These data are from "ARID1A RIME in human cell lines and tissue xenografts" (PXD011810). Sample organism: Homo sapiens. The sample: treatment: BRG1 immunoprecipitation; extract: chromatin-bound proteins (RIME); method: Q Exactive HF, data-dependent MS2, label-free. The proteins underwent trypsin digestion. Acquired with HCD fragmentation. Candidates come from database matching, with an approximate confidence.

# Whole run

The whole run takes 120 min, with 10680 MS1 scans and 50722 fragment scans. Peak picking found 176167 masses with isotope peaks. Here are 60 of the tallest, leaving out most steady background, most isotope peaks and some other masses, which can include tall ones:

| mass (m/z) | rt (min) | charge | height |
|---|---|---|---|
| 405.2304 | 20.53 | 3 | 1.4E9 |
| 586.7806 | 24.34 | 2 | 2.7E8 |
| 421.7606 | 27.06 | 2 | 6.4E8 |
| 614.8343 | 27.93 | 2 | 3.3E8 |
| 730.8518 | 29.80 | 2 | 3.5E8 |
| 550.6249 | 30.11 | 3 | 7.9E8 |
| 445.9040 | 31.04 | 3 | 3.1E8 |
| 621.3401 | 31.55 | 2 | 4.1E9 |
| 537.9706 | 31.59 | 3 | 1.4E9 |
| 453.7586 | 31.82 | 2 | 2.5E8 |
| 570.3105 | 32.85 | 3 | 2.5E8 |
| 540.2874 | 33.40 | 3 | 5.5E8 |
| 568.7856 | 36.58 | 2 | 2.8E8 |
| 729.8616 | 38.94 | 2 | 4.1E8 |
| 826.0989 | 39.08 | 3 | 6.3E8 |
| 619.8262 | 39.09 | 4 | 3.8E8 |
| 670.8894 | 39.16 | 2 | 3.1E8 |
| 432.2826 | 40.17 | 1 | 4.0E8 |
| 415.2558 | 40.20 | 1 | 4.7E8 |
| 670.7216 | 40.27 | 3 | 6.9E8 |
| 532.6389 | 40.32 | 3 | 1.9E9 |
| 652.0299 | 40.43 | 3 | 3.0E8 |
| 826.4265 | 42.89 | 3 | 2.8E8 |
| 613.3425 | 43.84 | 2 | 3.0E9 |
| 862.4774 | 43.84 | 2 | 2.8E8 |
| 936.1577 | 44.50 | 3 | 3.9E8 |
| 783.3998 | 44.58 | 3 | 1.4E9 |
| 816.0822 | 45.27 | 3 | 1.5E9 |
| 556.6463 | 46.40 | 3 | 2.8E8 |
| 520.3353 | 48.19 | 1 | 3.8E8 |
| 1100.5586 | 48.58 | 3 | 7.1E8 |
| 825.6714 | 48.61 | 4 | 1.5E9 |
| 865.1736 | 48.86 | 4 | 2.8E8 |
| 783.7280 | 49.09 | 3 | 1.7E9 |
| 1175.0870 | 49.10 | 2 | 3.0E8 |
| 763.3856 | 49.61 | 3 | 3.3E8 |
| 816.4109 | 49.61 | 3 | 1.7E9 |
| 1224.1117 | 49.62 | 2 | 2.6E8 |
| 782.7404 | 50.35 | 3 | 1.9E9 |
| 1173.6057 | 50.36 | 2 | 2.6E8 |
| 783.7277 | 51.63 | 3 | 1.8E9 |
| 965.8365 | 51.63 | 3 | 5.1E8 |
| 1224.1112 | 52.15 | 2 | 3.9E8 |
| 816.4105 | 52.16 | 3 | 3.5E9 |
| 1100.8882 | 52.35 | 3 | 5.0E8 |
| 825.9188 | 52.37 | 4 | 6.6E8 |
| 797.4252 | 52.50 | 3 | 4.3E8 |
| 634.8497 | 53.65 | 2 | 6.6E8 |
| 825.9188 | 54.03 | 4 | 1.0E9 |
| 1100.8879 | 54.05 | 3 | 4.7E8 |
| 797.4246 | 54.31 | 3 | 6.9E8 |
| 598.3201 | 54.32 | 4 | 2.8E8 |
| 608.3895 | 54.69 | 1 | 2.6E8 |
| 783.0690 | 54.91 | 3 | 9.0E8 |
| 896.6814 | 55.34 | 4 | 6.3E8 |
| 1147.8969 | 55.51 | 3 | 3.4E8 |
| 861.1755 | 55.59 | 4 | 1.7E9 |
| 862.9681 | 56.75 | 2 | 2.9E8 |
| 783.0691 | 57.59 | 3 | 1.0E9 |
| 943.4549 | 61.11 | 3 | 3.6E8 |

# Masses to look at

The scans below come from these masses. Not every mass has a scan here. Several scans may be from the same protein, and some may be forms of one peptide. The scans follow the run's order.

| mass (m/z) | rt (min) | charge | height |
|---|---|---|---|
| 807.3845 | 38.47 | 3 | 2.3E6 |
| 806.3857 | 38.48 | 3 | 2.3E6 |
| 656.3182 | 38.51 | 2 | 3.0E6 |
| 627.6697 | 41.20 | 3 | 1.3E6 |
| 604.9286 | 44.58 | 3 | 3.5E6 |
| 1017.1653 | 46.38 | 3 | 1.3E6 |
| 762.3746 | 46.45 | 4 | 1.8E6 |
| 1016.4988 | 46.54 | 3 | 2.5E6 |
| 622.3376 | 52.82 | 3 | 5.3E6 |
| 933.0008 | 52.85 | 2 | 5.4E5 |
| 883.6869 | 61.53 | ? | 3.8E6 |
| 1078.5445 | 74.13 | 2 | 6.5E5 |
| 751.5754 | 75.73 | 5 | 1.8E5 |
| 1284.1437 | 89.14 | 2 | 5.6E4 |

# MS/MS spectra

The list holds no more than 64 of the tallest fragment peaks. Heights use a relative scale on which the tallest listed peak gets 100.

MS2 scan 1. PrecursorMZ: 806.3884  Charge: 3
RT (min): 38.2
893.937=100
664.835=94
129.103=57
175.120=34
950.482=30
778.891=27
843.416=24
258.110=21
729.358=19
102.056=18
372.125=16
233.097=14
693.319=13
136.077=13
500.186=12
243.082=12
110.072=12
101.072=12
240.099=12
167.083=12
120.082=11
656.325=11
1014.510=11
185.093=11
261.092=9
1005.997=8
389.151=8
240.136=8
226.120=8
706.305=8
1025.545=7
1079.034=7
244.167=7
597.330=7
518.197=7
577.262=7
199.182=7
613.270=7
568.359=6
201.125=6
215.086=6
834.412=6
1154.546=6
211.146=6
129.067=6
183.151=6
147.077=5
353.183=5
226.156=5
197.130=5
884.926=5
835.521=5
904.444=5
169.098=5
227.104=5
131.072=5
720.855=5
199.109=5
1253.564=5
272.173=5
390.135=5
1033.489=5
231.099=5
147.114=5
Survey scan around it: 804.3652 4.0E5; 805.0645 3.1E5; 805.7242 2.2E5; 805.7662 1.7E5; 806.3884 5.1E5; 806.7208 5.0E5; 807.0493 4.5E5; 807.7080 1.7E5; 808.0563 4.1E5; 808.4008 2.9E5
Assigned peaks: 175.120 y1 +R | 693.319 y6 | 664.835 y12++ | 729.358 y13++ +E | 778.891 y14++ +V | 843.416 y15++ +E | 893.937 y16++ +T | 950.482 y17++ +I | 1014.510 y18++ +Q | 1079.034 y19++ +E | 261.092 b2 +EM | 390.135 b3 +E | 518.197 b4 +Q | 656.325 y12-NH3++ | 834.412 y15-H2O++ | 884.926 y16-H2O++ | 1005.997 y18-NH3++ | 243.082 b2-H2O | 372.125 b3-H2O | 500.186 b4-H2O | 613.270 b5-H2O | 102.056 a1 | 233.097 a2 | 199.109 int(EP-CO) | 227.104 int(EP) | 231.099 int(TE) | 240.099 int(EQ-H2O) | 258.110 int(EQ) | 389.151 int(MEQ) | 101.072 imm Q
Call: EMEQITEVEPPGRLDSSTQDR
Match confidence: secure
Next best: none close
Protein: a variant or close relative of Bromodomain-containing protein 7 (BRD7, Q9NPI1)

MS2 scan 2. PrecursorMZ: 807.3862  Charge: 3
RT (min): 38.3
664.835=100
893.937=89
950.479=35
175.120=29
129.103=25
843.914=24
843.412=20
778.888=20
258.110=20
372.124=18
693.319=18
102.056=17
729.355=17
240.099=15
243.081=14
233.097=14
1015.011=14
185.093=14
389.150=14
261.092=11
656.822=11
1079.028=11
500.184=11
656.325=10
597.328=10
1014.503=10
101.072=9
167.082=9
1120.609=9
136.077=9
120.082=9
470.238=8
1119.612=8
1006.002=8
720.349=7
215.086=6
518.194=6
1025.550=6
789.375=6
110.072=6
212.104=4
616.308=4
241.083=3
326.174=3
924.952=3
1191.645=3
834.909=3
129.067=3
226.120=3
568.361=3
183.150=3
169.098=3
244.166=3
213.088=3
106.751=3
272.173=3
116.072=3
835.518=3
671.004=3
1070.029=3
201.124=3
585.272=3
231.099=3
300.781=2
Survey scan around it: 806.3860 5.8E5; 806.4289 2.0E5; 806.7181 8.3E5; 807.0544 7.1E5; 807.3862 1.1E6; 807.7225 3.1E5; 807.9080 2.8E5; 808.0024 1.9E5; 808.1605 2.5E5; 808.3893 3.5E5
Assigned peaks: 175.120 y1 +R | 693.319 y6 | 616.308 y11++ | 664.835 y12++ +P | 729.355 y13++ +E | 778.888 y14++ +V | 843.412 y15++ +E | 893.937 y16++ +T | 950.479 y17++ +I | 1014.503 y18++ +Q | 1079.028 y19++ +E | 261.092 b2 +EM | 518.194 b4 +EQ | 656.325 y12-NH3++ | 720.349 y13-H2O++ | 1006.002 y18-NH3++ | 1070.029 y19-H2O++ | 243.081 b2-H2O | 372.124 b3-H2O | 500.184 b4-H2O | 102.056 a1 | 233.097 a2 | 213.088 int(TE-H2O) | 231.099 int(TE) | 240.099 int(EQ-H2O) | 258.110 int(EQ) | 326.174 int(VEP) | 389.150 int(MEQ) | 101.072 imm Q | 656.822 y12-NH3++ M+1 | 843.914 y15++ M+1 | 1015.011 y18++ M+1
Call: EMEQITEVEPPGRLDSSTQDR via the M+3 peak
Match confidence: secure
Next best: none close
Protein: a variant or close relative of Bromodomain-containing protein 7 (BRD7, Q9NPI1)

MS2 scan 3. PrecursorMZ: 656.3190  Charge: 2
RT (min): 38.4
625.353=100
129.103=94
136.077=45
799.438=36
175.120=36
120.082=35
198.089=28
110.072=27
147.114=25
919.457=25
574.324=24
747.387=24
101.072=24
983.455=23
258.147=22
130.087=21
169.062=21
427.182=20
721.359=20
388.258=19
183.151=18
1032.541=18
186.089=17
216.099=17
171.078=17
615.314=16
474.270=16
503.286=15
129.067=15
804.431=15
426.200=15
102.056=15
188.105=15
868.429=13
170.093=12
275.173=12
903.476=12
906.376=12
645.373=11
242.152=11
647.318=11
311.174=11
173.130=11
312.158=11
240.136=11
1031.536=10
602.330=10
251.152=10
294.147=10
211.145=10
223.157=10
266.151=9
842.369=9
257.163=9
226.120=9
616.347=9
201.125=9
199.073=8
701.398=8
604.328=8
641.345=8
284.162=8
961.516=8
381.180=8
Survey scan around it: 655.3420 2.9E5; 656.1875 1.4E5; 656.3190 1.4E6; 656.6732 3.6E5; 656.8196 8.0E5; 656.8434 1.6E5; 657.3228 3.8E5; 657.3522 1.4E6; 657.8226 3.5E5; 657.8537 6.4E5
Assigned peaks: 147.114 y1 +K | 275.173 y2 +Q | 388.258 y3 +L | 503.286 y4 +D | 574.324 y5 +A | 721.359 y6 +M[Oxidation] | 868.429 y7 +F | 983.455 y8 +D | 216.099 b2 +QS | 129.103 y1-H2O | 130.087 y1-NH3 | 257.163 y2-H2O | 258.147 y2-NH3 | 804.431 y7-CH4SO | 919.457 y8-CH4SO | 1032.541 y9-CH4SO | 198.089 b2-H2O | 199.073 b2-NH3 | 311.174 b3-H2O | 312.158 b3-NH3 | 426.200 b4-H2O | 427.182 b4-NH3 | 906.376 b8-H2O | 101.072 a1 | 188.105 a2 | 647.318 precursor-H2O++ | 120.082 imm F
Call: QSIDFM[Oxidation]ADLQK
Match confidence: secure
Next best: none close
Protein: Bromodomain-containing protein 7 (BRD7, Q9NPI1)

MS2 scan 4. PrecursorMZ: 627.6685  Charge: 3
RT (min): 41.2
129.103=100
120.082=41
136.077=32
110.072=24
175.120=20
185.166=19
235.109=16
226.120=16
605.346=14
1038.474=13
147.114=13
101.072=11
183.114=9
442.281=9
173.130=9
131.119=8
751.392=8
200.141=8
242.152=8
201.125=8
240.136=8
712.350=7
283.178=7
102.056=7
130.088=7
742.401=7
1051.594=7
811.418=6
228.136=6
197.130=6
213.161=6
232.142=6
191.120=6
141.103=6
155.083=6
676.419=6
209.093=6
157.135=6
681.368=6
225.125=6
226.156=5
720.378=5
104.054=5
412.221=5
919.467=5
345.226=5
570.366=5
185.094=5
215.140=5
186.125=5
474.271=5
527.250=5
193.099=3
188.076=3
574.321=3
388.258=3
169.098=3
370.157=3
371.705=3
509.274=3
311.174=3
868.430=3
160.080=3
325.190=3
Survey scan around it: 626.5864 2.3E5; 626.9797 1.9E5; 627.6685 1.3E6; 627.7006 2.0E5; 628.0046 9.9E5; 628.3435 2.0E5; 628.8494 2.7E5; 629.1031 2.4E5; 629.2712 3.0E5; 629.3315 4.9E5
Relative to scan 3, the neutral mass is about 569.36 Da heavier. Shared peaks include that scan's y1, y3, y5 and y7.
Assigned peaks: 147.114 y1 +K | 388.258 y3 +LQ | 574.321 y5 +AD | 868.430 y7 +FM[Oxidation] | 242.152 b2 +IQ | 570.366 b5 +SLK | 129.103 y1-H2O | 130.088 y1-NH3 | 811.418 y14-H2O++ | 225.125 b2-NH3 | 311.174 b3-H2O | 101.072 imm Q | 104.054 imm M | 120.082 imm F
Call: IQSLKQSIDFM[Oxidation]ADLQK
Match confidence: probable
Next best: none close
Protein: Bromodomain-containing protein 7 (BRD7, Q9NPI1)

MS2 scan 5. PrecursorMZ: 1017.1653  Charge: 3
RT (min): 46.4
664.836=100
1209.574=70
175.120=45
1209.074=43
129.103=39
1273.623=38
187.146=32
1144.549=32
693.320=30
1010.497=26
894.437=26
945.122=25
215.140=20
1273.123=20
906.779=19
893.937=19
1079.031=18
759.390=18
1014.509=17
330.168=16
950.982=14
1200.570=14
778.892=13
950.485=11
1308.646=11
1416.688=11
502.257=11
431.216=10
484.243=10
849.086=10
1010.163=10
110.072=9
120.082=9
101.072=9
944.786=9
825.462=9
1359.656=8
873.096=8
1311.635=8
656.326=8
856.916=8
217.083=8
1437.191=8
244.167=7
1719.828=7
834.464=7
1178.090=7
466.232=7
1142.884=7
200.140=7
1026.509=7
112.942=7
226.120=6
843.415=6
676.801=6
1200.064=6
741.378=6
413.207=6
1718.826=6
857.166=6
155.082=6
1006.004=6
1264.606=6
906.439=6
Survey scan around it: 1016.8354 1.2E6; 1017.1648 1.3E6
Assigned peaks: 175.120 y1 +R | 693.320 y6 | 664.836 y12++ | 778.892 y14++ +VE | 843.415 y15++ +E | 893.937 y16++ +T | 950.485 y17++ +I | 1014.509 y18++ +Q | 1079.031 y19++ +E | 1144.549 y20++ +M | 1209.074 y21++ +E | 1273.123 y22++ +K | 1308.646 y23++ +A | 1416.688 y25++ +DT | 944.786 y25+++ | 215.140 b2 +TL | 330.168 b3 +D | 431.216 b4 +T | 502.257 b5 +A | 759.390 b7 +KE | 1718.826 b15 | 1311.635 y12-NH3 | 656.326 y12-NH3++ | 1006.004 y18-NH3++ | 1200.064 y21-H2O++ | 1200.570 y21-NH3++ | 413.207 b4-H2O | 484.243 b5-H2O | 741.378 b7-H2O | 187.146 a2 | 1010.163 precursor-H2O+++ | 1010.497 precursor-NH3+++ | 155.082 int(PG) | 200.140 int(AK) | 217.083 int(DT) | 101.072 imm Q | 894.437 y16++ M+1 | 945.122 y25+++ M+1 | 950.982 y17++ M+1 | 1209.574 y21++ M+1 | 1273.623 y22++ M+1 | 1719.828 b15 M+1
Call: TLDTAKEMEQITEVEPPGRLDSSTQDR via the M+3 peak
Match confidence: secure
Next best: none close
Protein: a variant or close relative of Bromodomain-containing protein 7 (BRD7, Q9NPI1)

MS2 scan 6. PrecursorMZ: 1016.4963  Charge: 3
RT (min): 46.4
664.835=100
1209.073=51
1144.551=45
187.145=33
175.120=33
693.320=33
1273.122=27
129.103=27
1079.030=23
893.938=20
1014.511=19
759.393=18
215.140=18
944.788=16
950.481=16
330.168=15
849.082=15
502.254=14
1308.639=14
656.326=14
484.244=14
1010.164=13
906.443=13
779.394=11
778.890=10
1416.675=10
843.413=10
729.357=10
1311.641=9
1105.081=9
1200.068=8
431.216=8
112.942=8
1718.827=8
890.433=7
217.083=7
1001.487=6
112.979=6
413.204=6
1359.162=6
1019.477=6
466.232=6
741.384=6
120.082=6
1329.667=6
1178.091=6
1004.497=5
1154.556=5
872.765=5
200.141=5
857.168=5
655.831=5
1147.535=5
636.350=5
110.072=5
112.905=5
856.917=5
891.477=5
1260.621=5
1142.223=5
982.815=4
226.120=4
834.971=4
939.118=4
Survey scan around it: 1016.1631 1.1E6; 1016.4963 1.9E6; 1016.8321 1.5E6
Assigned peaks: 175.120 y1 +R | 693.320 y6 | 664.835 y12++ | 729.357 y13++ +E | 778.890 y14++ +V | 843.413 y15++ +E | 893.938 y16++ +T | 950.481 y17++ +I | 1014.511 y18++ +Q | 1079.030 y19++ +E | 1144.551 y20++ +M | 1209.073 y21++ +E | 1273.122 y22++ +K | 1308.639 y23++ +A | 1359.162 y24++ +T | 906.443 y24+++ | 1416.675 y25++ +D | 944.788 y25+++ | 215.140 b2 +TL | 330.168 b3 +D | 431.216 b4 +T | 502.254 b5 +A | 759.393 b7 +KE | 890.433 b8 +M | 1019.477 b9 +E | 1147.535 b10 +Q | 1260.621 b11 +I | 1718.827 b15 | 1311.641 y12-NH3 | 655.831 y12-H2O++ | 656.326 y12-NH3++ | 1200.068 y21-H2O++ | 413.204 b4-H2O | 484.244 b5-H2O | 741.384 b7-H2O | 187.145 a2 | 1010.164 precursor-H2O+++ | 200.141 int(AK) | 217.083 int(DT) | 636.350 int(PPGRLD) | 779.394 y14++ M+1
Call: TLDTAKEMEQITEVEPPGRLDSSTQDR via the M+1 peak
Match confidence: secure
Next best: none close
Protein: a variant or close relative of Bromodomain-containing protein 7 (BRD7, Q9NPI1)

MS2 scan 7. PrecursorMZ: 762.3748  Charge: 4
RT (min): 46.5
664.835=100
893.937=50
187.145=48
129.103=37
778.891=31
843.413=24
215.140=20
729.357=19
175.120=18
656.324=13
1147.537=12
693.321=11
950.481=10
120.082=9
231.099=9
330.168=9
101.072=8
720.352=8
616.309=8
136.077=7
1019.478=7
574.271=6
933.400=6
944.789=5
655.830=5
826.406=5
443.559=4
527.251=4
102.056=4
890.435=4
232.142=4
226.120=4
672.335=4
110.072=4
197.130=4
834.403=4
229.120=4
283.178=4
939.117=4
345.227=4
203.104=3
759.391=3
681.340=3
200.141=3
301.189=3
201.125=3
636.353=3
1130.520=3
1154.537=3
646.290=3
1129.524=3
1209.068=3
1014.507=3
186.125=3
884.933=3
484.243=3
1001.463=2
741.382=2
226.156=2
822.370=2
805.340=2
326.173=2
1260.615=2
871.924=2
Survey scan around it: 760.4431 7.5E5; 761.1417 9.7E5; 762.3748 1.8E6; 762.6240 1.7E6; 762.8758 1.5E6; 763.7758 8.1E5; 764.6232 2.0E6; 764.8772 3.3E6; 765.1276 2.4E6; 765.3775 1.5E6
Compared with scan 1, the neutral mass is about 629.33 Da heavier. Recurring here: scan 1's y6, y12++, y13++, y14++, y15++, y16++, y17++ and y18++. Shifted by that mass: scan 1's b2 to 890.435 (b8 here), b3 to 1019.478 (b9 here), b4 to 1147.537 (b10 here).
Assigned peaks: 175.120 y1 +R | 693.321 y6 | 616.309 y11++ | 664.835 y12++ +P | 443.559 y12+++ | 729.357 y13++ +E | 778.891 y14++ +V | 843.413 y15++ +E | 893.937 y16++ +T | 950.481 y17++ +I | 1014.507 y18++ +Q | 1209.068 y21++ +EME | 944.789 y25+++ | 215.140 b2 +TL | 330.168 b3 +D | 759.391 b7 | 890.435 b8 +M | 1019.478 b9 +E | 1147.537 b10 +Q | 574.271 b10++ | 1260.615 b11 +I | 681.340 b12++ +T | 655.830 y12-H2O++ | 656.324 y12-NH3++ | 720.352 y13-H2O++ | 834.403 y15-H2O++ | 884.933 y16-H2O++ | 197.130 b2-H2O | 484.243 b5-H2O | 741.382 b7-H2O | 1001.463 b9-H2O | 1129.524 b10-H2O | 1130.520 b10-NH3 | 672.335 b12-H2O++ | 187.145 a2 | 200.141 int(AK) | 201.125 int(LD-CO) | 203.104 int(TE-CO) | 229.120 int(LD) | 231.099 int(TE) | 283.178 int(TAK-H2O) | 301.189 int(TAK) | 326.173 int(VEP) | 636.353 int(PPGRLD) | 101.072 imm Q | 102.056 imm E
Call: TLDTAKEMEQITEVEPPGRLDSSTQDR
Match confidence: secure
Next best: none close
Protein: a variant or close relative of Bromodomain-containing protein 7 (BRD7, Q9NPI1)

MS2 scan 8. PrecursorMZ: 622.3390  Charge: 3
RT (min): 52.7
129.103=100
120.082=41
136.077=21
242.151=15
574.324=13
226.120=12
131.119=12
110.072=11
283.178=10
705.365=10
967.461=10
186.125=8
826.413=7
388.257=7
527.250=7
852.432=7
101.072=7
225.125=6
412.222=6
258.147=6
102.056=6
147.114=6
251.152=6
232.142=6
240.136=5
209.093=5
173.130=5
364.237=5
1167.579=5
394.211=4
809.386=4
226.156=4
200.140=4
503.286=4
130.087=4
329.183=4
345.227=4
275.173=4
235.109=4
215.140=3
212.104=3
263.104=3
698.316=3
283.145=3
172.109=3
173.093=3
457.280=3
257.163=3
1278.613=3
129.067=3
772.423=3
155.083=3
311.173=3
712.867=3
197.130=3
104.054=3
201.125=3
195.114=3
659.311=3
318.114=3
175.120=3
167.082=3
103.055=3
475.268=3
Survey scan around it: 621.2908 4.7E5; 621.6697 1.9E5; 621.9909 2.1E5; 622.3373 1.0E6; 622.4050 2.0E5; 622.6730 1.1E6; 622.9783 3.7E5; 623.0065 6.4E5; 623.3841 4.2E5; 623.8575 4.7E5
Against scan 4, the neutral mass is about 15.99 Da lighter. The peaks in common include scan 4's b2, y1, y3 and y5. Moved by the same mass: that scan's y7 to 852.432.
Assigned peaks: 147.114 y1 +K | 275.173 y2 +Q | 388.257 y3 +L | 503.286 y4 +D | 574.324 y5 +A | 705.365 y6 +M | 852.432 y7 +F | 967.461 y8 +D | 1167.579 y10 +SI | 242.151 b2 +IQ | 329.183 b3 +S | 129.103 y1-H2O | 130.087 y1-NH3 | 257.163 y2-H2O | 258.147 y2-NH3 | 1278.613 y11-NH3 | 225.125 b2-NH3 | 311.173 b3-H2O | 318.114 int(MAD) | 457.280 int(QSLK) | 101.072 imm Q | 104.054 imm M | 120.082 imm F
Call: IQSLKQSIDFMADLQK
Match confidence: secure
Next best: none close
Protein: Bromodomain-containing protein 7 (BRD7, Q9NPI1)

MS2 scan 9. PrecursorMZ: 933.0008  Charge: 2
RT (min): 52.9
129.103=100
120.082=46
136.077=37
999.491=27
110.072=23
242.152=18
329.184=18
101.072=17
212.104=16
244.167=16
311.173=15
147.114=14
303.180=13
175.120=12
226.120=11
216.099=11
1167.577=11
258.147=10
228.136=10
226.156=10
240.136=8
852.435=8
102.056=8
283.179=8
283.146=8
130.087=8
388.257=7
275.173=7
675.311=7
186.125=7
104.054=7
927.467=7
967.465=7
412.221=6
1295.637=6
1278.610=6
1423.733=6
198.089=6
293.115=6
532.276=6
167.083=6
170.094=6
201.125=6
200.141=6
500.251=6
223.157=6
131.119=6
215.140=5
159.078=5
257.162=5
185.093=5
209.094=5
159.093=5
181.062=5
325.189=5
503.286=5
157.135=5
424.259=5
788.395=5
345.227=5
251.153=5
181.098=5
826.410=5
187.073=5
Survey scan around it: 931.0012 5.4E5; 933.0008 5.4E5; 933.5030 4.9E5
The same neutral mass as scan 8, in a different charge state and at about the same time. Shared peaks include that scan's b3, y1, y2, y3, y4, y7, y8 and y10.
Assigned peaks: 147.114 y1 +K | 275.173 y2 +Q | 388.257 y3 +L | 503.286 y4 +D | 852.435 y7 +FMA | 967.465 y8 +D | 1167.577 y10 +SI | 1295.637 y11 +Q | 1423.733 y12 +K | 242.152 b2 +IQ | 329.184 b3 +S | 129.103 y1-H2O | 130.087 y1-NH3 | 257.162 y2-H2O | 258.147 y2-NH3 | 1278.610 y11-NH3 | 311.173 b3-H2O | 424.259 b4-H2O | 101.072 imm Q | 104.054 imm M | 120.082 imm F
Call: IQSLKQSIDFMADLQK
Match confidence: secure
Next best: none close
Protein: Bromodomain-containing protein 7 (BRD7, Q9NPI1)

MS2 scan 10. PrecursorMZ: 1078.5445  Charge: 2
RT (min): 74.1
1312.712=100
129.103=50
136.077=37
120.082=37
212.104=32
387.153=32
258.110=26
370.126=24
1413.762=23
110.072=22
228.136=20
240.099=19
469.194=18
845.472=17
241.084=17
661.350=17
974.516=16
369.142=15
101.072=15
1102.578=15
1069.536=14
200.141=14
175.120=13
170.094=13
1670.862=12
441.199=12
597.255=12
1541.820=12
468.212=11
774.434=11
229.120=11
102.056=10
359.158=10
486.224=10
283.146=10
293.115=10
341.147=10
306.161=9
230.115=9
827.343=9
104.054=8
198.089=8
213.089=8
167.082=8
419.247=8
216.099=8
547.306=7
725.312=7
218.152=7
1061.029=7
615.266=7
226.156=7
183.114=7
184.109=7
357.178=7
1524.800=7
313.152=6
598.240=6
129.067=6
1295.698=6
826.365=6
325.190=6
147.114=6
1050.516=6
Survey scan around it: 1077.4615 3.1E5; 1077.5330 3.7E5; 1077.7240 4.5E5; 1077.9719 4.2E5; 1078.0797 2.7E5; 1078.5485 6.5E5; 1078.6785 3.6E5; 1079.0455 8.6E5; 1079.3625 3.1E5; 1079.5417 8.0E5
Assigned peaks: 175.120 y1 +R | 306.161 y2 +M | 419.247 y3 +L | 547.306 y4 +Q | 661.350 y5 +N | 774.434 y6 +L | 845.472 y7 +A | 974.516 y8 +E | 1102.578 y9 +Q | 1312.712 y11 +PL | 1413.762 y12 +T | 1541.820 y13 +Q | 1670.862 y14 +E | 258.110 b2 +QE | 387.153 b3 +E | 486.224 b4 +V | 615.266 b5 +E | 1524.800 y13-NH3 | 240.099 b2-H2O | 241.084 b2-NH3 | 369.142 b3-H2O | 370.126 b3-NH3 | 468.212 b4-H2O | 469.194 b4-NH3 | 597.255 b5-H2O | 598.240 b5-NH3 | 725.312 b6-H2O | 826.365 b7-H2O | 827.343 b7-NH3 | 101.072 a1 | 230.115 a2 | 359.158 a3 | 1069.536 precursor-H2O++ | 200.141 int(LN-CO) | 228.136 int(LN) | 229.120 int(EV) | 357.178 int(VEQ) | 102.056 imm E | 104.054 imm M
Call: QEEVEQTPLQEALNQLMR
Match confidence: secure
Next best: none close
Protein: Bromodomain-containing protein 7 (BRD7, Q9NPI1)

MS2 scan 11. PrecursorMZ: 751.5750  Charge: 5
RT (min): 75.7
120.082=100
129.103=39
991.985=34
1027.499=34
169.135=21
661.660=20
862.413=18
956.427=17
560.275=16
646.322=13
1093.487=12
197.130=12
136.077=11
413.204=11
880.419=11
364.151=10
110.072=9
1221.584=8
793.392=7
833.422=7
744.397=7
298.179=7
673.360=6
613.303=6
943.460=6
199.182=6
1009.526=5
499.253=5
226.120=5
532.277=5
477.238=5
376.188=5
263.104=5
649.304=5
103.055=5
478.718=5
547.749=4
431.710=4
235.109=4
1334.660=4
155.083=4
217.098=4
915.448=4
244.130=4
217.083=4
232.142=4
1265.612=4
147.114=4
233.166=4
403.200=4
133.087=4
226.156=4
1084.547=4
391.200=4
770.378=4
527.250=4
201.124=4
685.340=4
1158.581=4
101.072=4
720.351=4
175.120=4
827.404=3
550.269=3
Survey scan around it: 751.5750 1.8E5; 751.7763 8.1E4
Assigned peaks: 147.114 y1 +K | 613.303 y5 | 956.427 y8 +PMD | 478.718 y8++ | 1093.487 y9 +H | 1221.584 y10 +K | 1334.660 y11 +I | 833.422 y14++ +SMI | 943.460 y16++ +GY | 991.985 y17++ +P | 661.660 y17+++ | 685.340 y18+++ +A | 1265.612 y22++ | 244.130 b2 +KD | 499.253 b5 +PSA | 646.322 b6 +F | 793.392 b7 +F | 880.419 b8 +S | 1027.499 b9 +F | 720.351 b13++ | 129.103 y1-H2O | 226.120 b2-H2O | 862.413 b8-H2O | 431.710 b8-H2O++ | 155.083 int(PG) | 169.135 int(PV-CO) | 197.130 int(PV) | 201.124 int(VT) | 217.083 int(TD) | 217.098 int(FS-H2O) | 235.109 int(FS) | 263.104 int(DF) | 298.179 int(PVT) | 364.151 int(TDF) | 376.188 int(DFI) | 403.200 int(PSAF) | 413.204 int(PVTD) | 477.238 int(TDFI) | 550.269 int(PSAFF) | 560.275 int(PVTDF) | 649.304 int(PGYSMI) | 673.360 int(PVTDFI) | 110.072 imm H | 120.082 imm F | 136.077 imm Y
Call: KDPSAFFSFPVTDFIAPGYSMIIKHPMDFSTMK via the M+1 peak
Match confidence: secure
Next best: none close
Protein: Bromodomain-containing protein 7 (BRD7, Q9NPI1)

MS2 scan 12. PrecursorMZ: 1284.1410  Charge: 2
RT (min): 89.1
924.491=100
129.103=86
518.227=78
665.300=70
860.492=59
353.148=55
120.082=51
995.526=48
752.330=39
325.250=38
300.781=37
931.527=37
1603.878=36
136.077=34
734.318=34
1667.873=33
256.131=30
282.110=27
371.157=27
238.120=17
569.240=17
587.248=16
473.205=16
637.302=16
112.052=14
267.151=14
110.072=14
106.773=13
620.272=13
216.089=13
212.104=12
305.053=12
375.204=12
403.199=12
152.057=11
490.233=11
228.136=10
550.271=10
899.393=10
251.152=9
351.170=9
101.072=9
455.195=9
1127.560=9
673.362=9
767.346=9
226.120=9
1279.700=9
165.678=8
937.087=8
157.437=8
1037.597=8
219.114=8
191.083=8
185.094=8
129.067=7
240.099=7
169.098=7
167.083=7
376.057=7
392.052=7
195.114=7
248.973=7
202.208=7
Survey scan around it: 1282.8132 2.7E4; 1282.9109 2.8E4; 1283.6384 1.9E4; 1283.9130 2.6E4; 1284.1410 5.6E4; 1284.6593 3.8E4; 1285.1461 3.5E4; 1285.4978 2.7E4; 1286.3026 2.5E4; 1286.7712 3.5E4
Assigned peaks: 924.491 y8 | 995.526 y9 +A | 1667.873 y15 | 371.157 b4 | 518.227 b5 +F | 665.300 b6 +F | 752.330 b7 +S | 899.393 b8 +F | 129.103 y1-H2O | 860.492 y8-CH4SO | 931.527 y9-CH4SO | 1603.878 y15-CH4SO | 282.110 b3-H2O | 353.148 b4-H2O | 734.318 b7-H2O | 185.094 a2 | 490.233 a5 | 637.302 a6 | 169.098 int(AP) | 219.114 int(AF) | 226.120 int(APG) | 238.120 int(PSA-H2O) | 256.131 int(PSA) | 403.199 int(PSAF) | 550.271 int(PSAFF) | 673.362 int(PVTDFI) | 120.082 imm F | 136.077 imm Y
Call: DPSAFFSFPVTDFIAPGYSM[Oxidation]IIK via the M+1 peak
Match confidence: probable
Next best: none close
Protein: Bromodomain-containing protein 7 (BRD7, Q9NPI1)

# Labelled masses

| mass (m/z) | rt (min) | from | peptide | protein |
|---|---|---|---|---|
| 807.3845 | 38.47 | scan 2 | EMEQITEVEPPGRLDSSTQDR via the M+3 peak | a variant or close relative of BRD7 |
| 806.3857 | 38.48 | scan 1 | EMEQITEVEPPGRLDSSTQDR | a variant or close relative of BRD7 |
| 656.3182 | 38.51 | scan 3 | QSIDFM[Oxidation]ADLQK | BRD7 |
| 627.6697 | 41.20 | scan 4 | IQSLKQSIDFM[Oxidation]ADLQK | BRD7 |
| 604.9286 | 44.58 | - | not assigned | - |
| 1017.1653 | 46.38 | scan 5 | TLDTAKEMEQITEVEPPGRLDSSTQDR via the M+3 peak | a variant or close relative of BRD7 |
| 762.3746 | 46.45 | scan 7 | TLDTAKEMEQITEVEPPGRLDSSTQDR | a variant or close relative of BRD7 |
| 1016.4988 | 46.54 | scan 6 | TLDTAKEMEQITEVEPPGRLDSSTQDR via the M+1 peak | a variant or close relative of BRD7 |
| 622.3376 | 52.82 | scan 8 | IQSLKQSIDFMADLQK | BRD7 |
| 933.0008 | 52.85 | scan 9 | IQSLKQSIDFMADLQK | BRD7 |
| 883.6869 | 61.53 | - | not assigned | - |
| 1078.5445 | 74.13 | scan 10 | QEEVEQTPLQEALNQLMR | BRD7 |
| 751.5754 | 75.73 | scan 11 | KDPSAFFSFPVTDFIAPGYSMIIKHPMDFSTMK via the M+1 peak | BRD7 |
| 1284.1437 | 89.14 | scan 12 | DPSAFFSFPVTDFIAPGYSM[Oxidation]IIK via the M+1 peak | BRD7 |

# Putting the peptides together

- Scans 1, 2, 3, 4, 5, 6, 7, 8, 9, 10, 11 and 12: 7 peptides of Bromodomain-containing protein 7 (BRD7, Q9NPI1) or of its close relatives.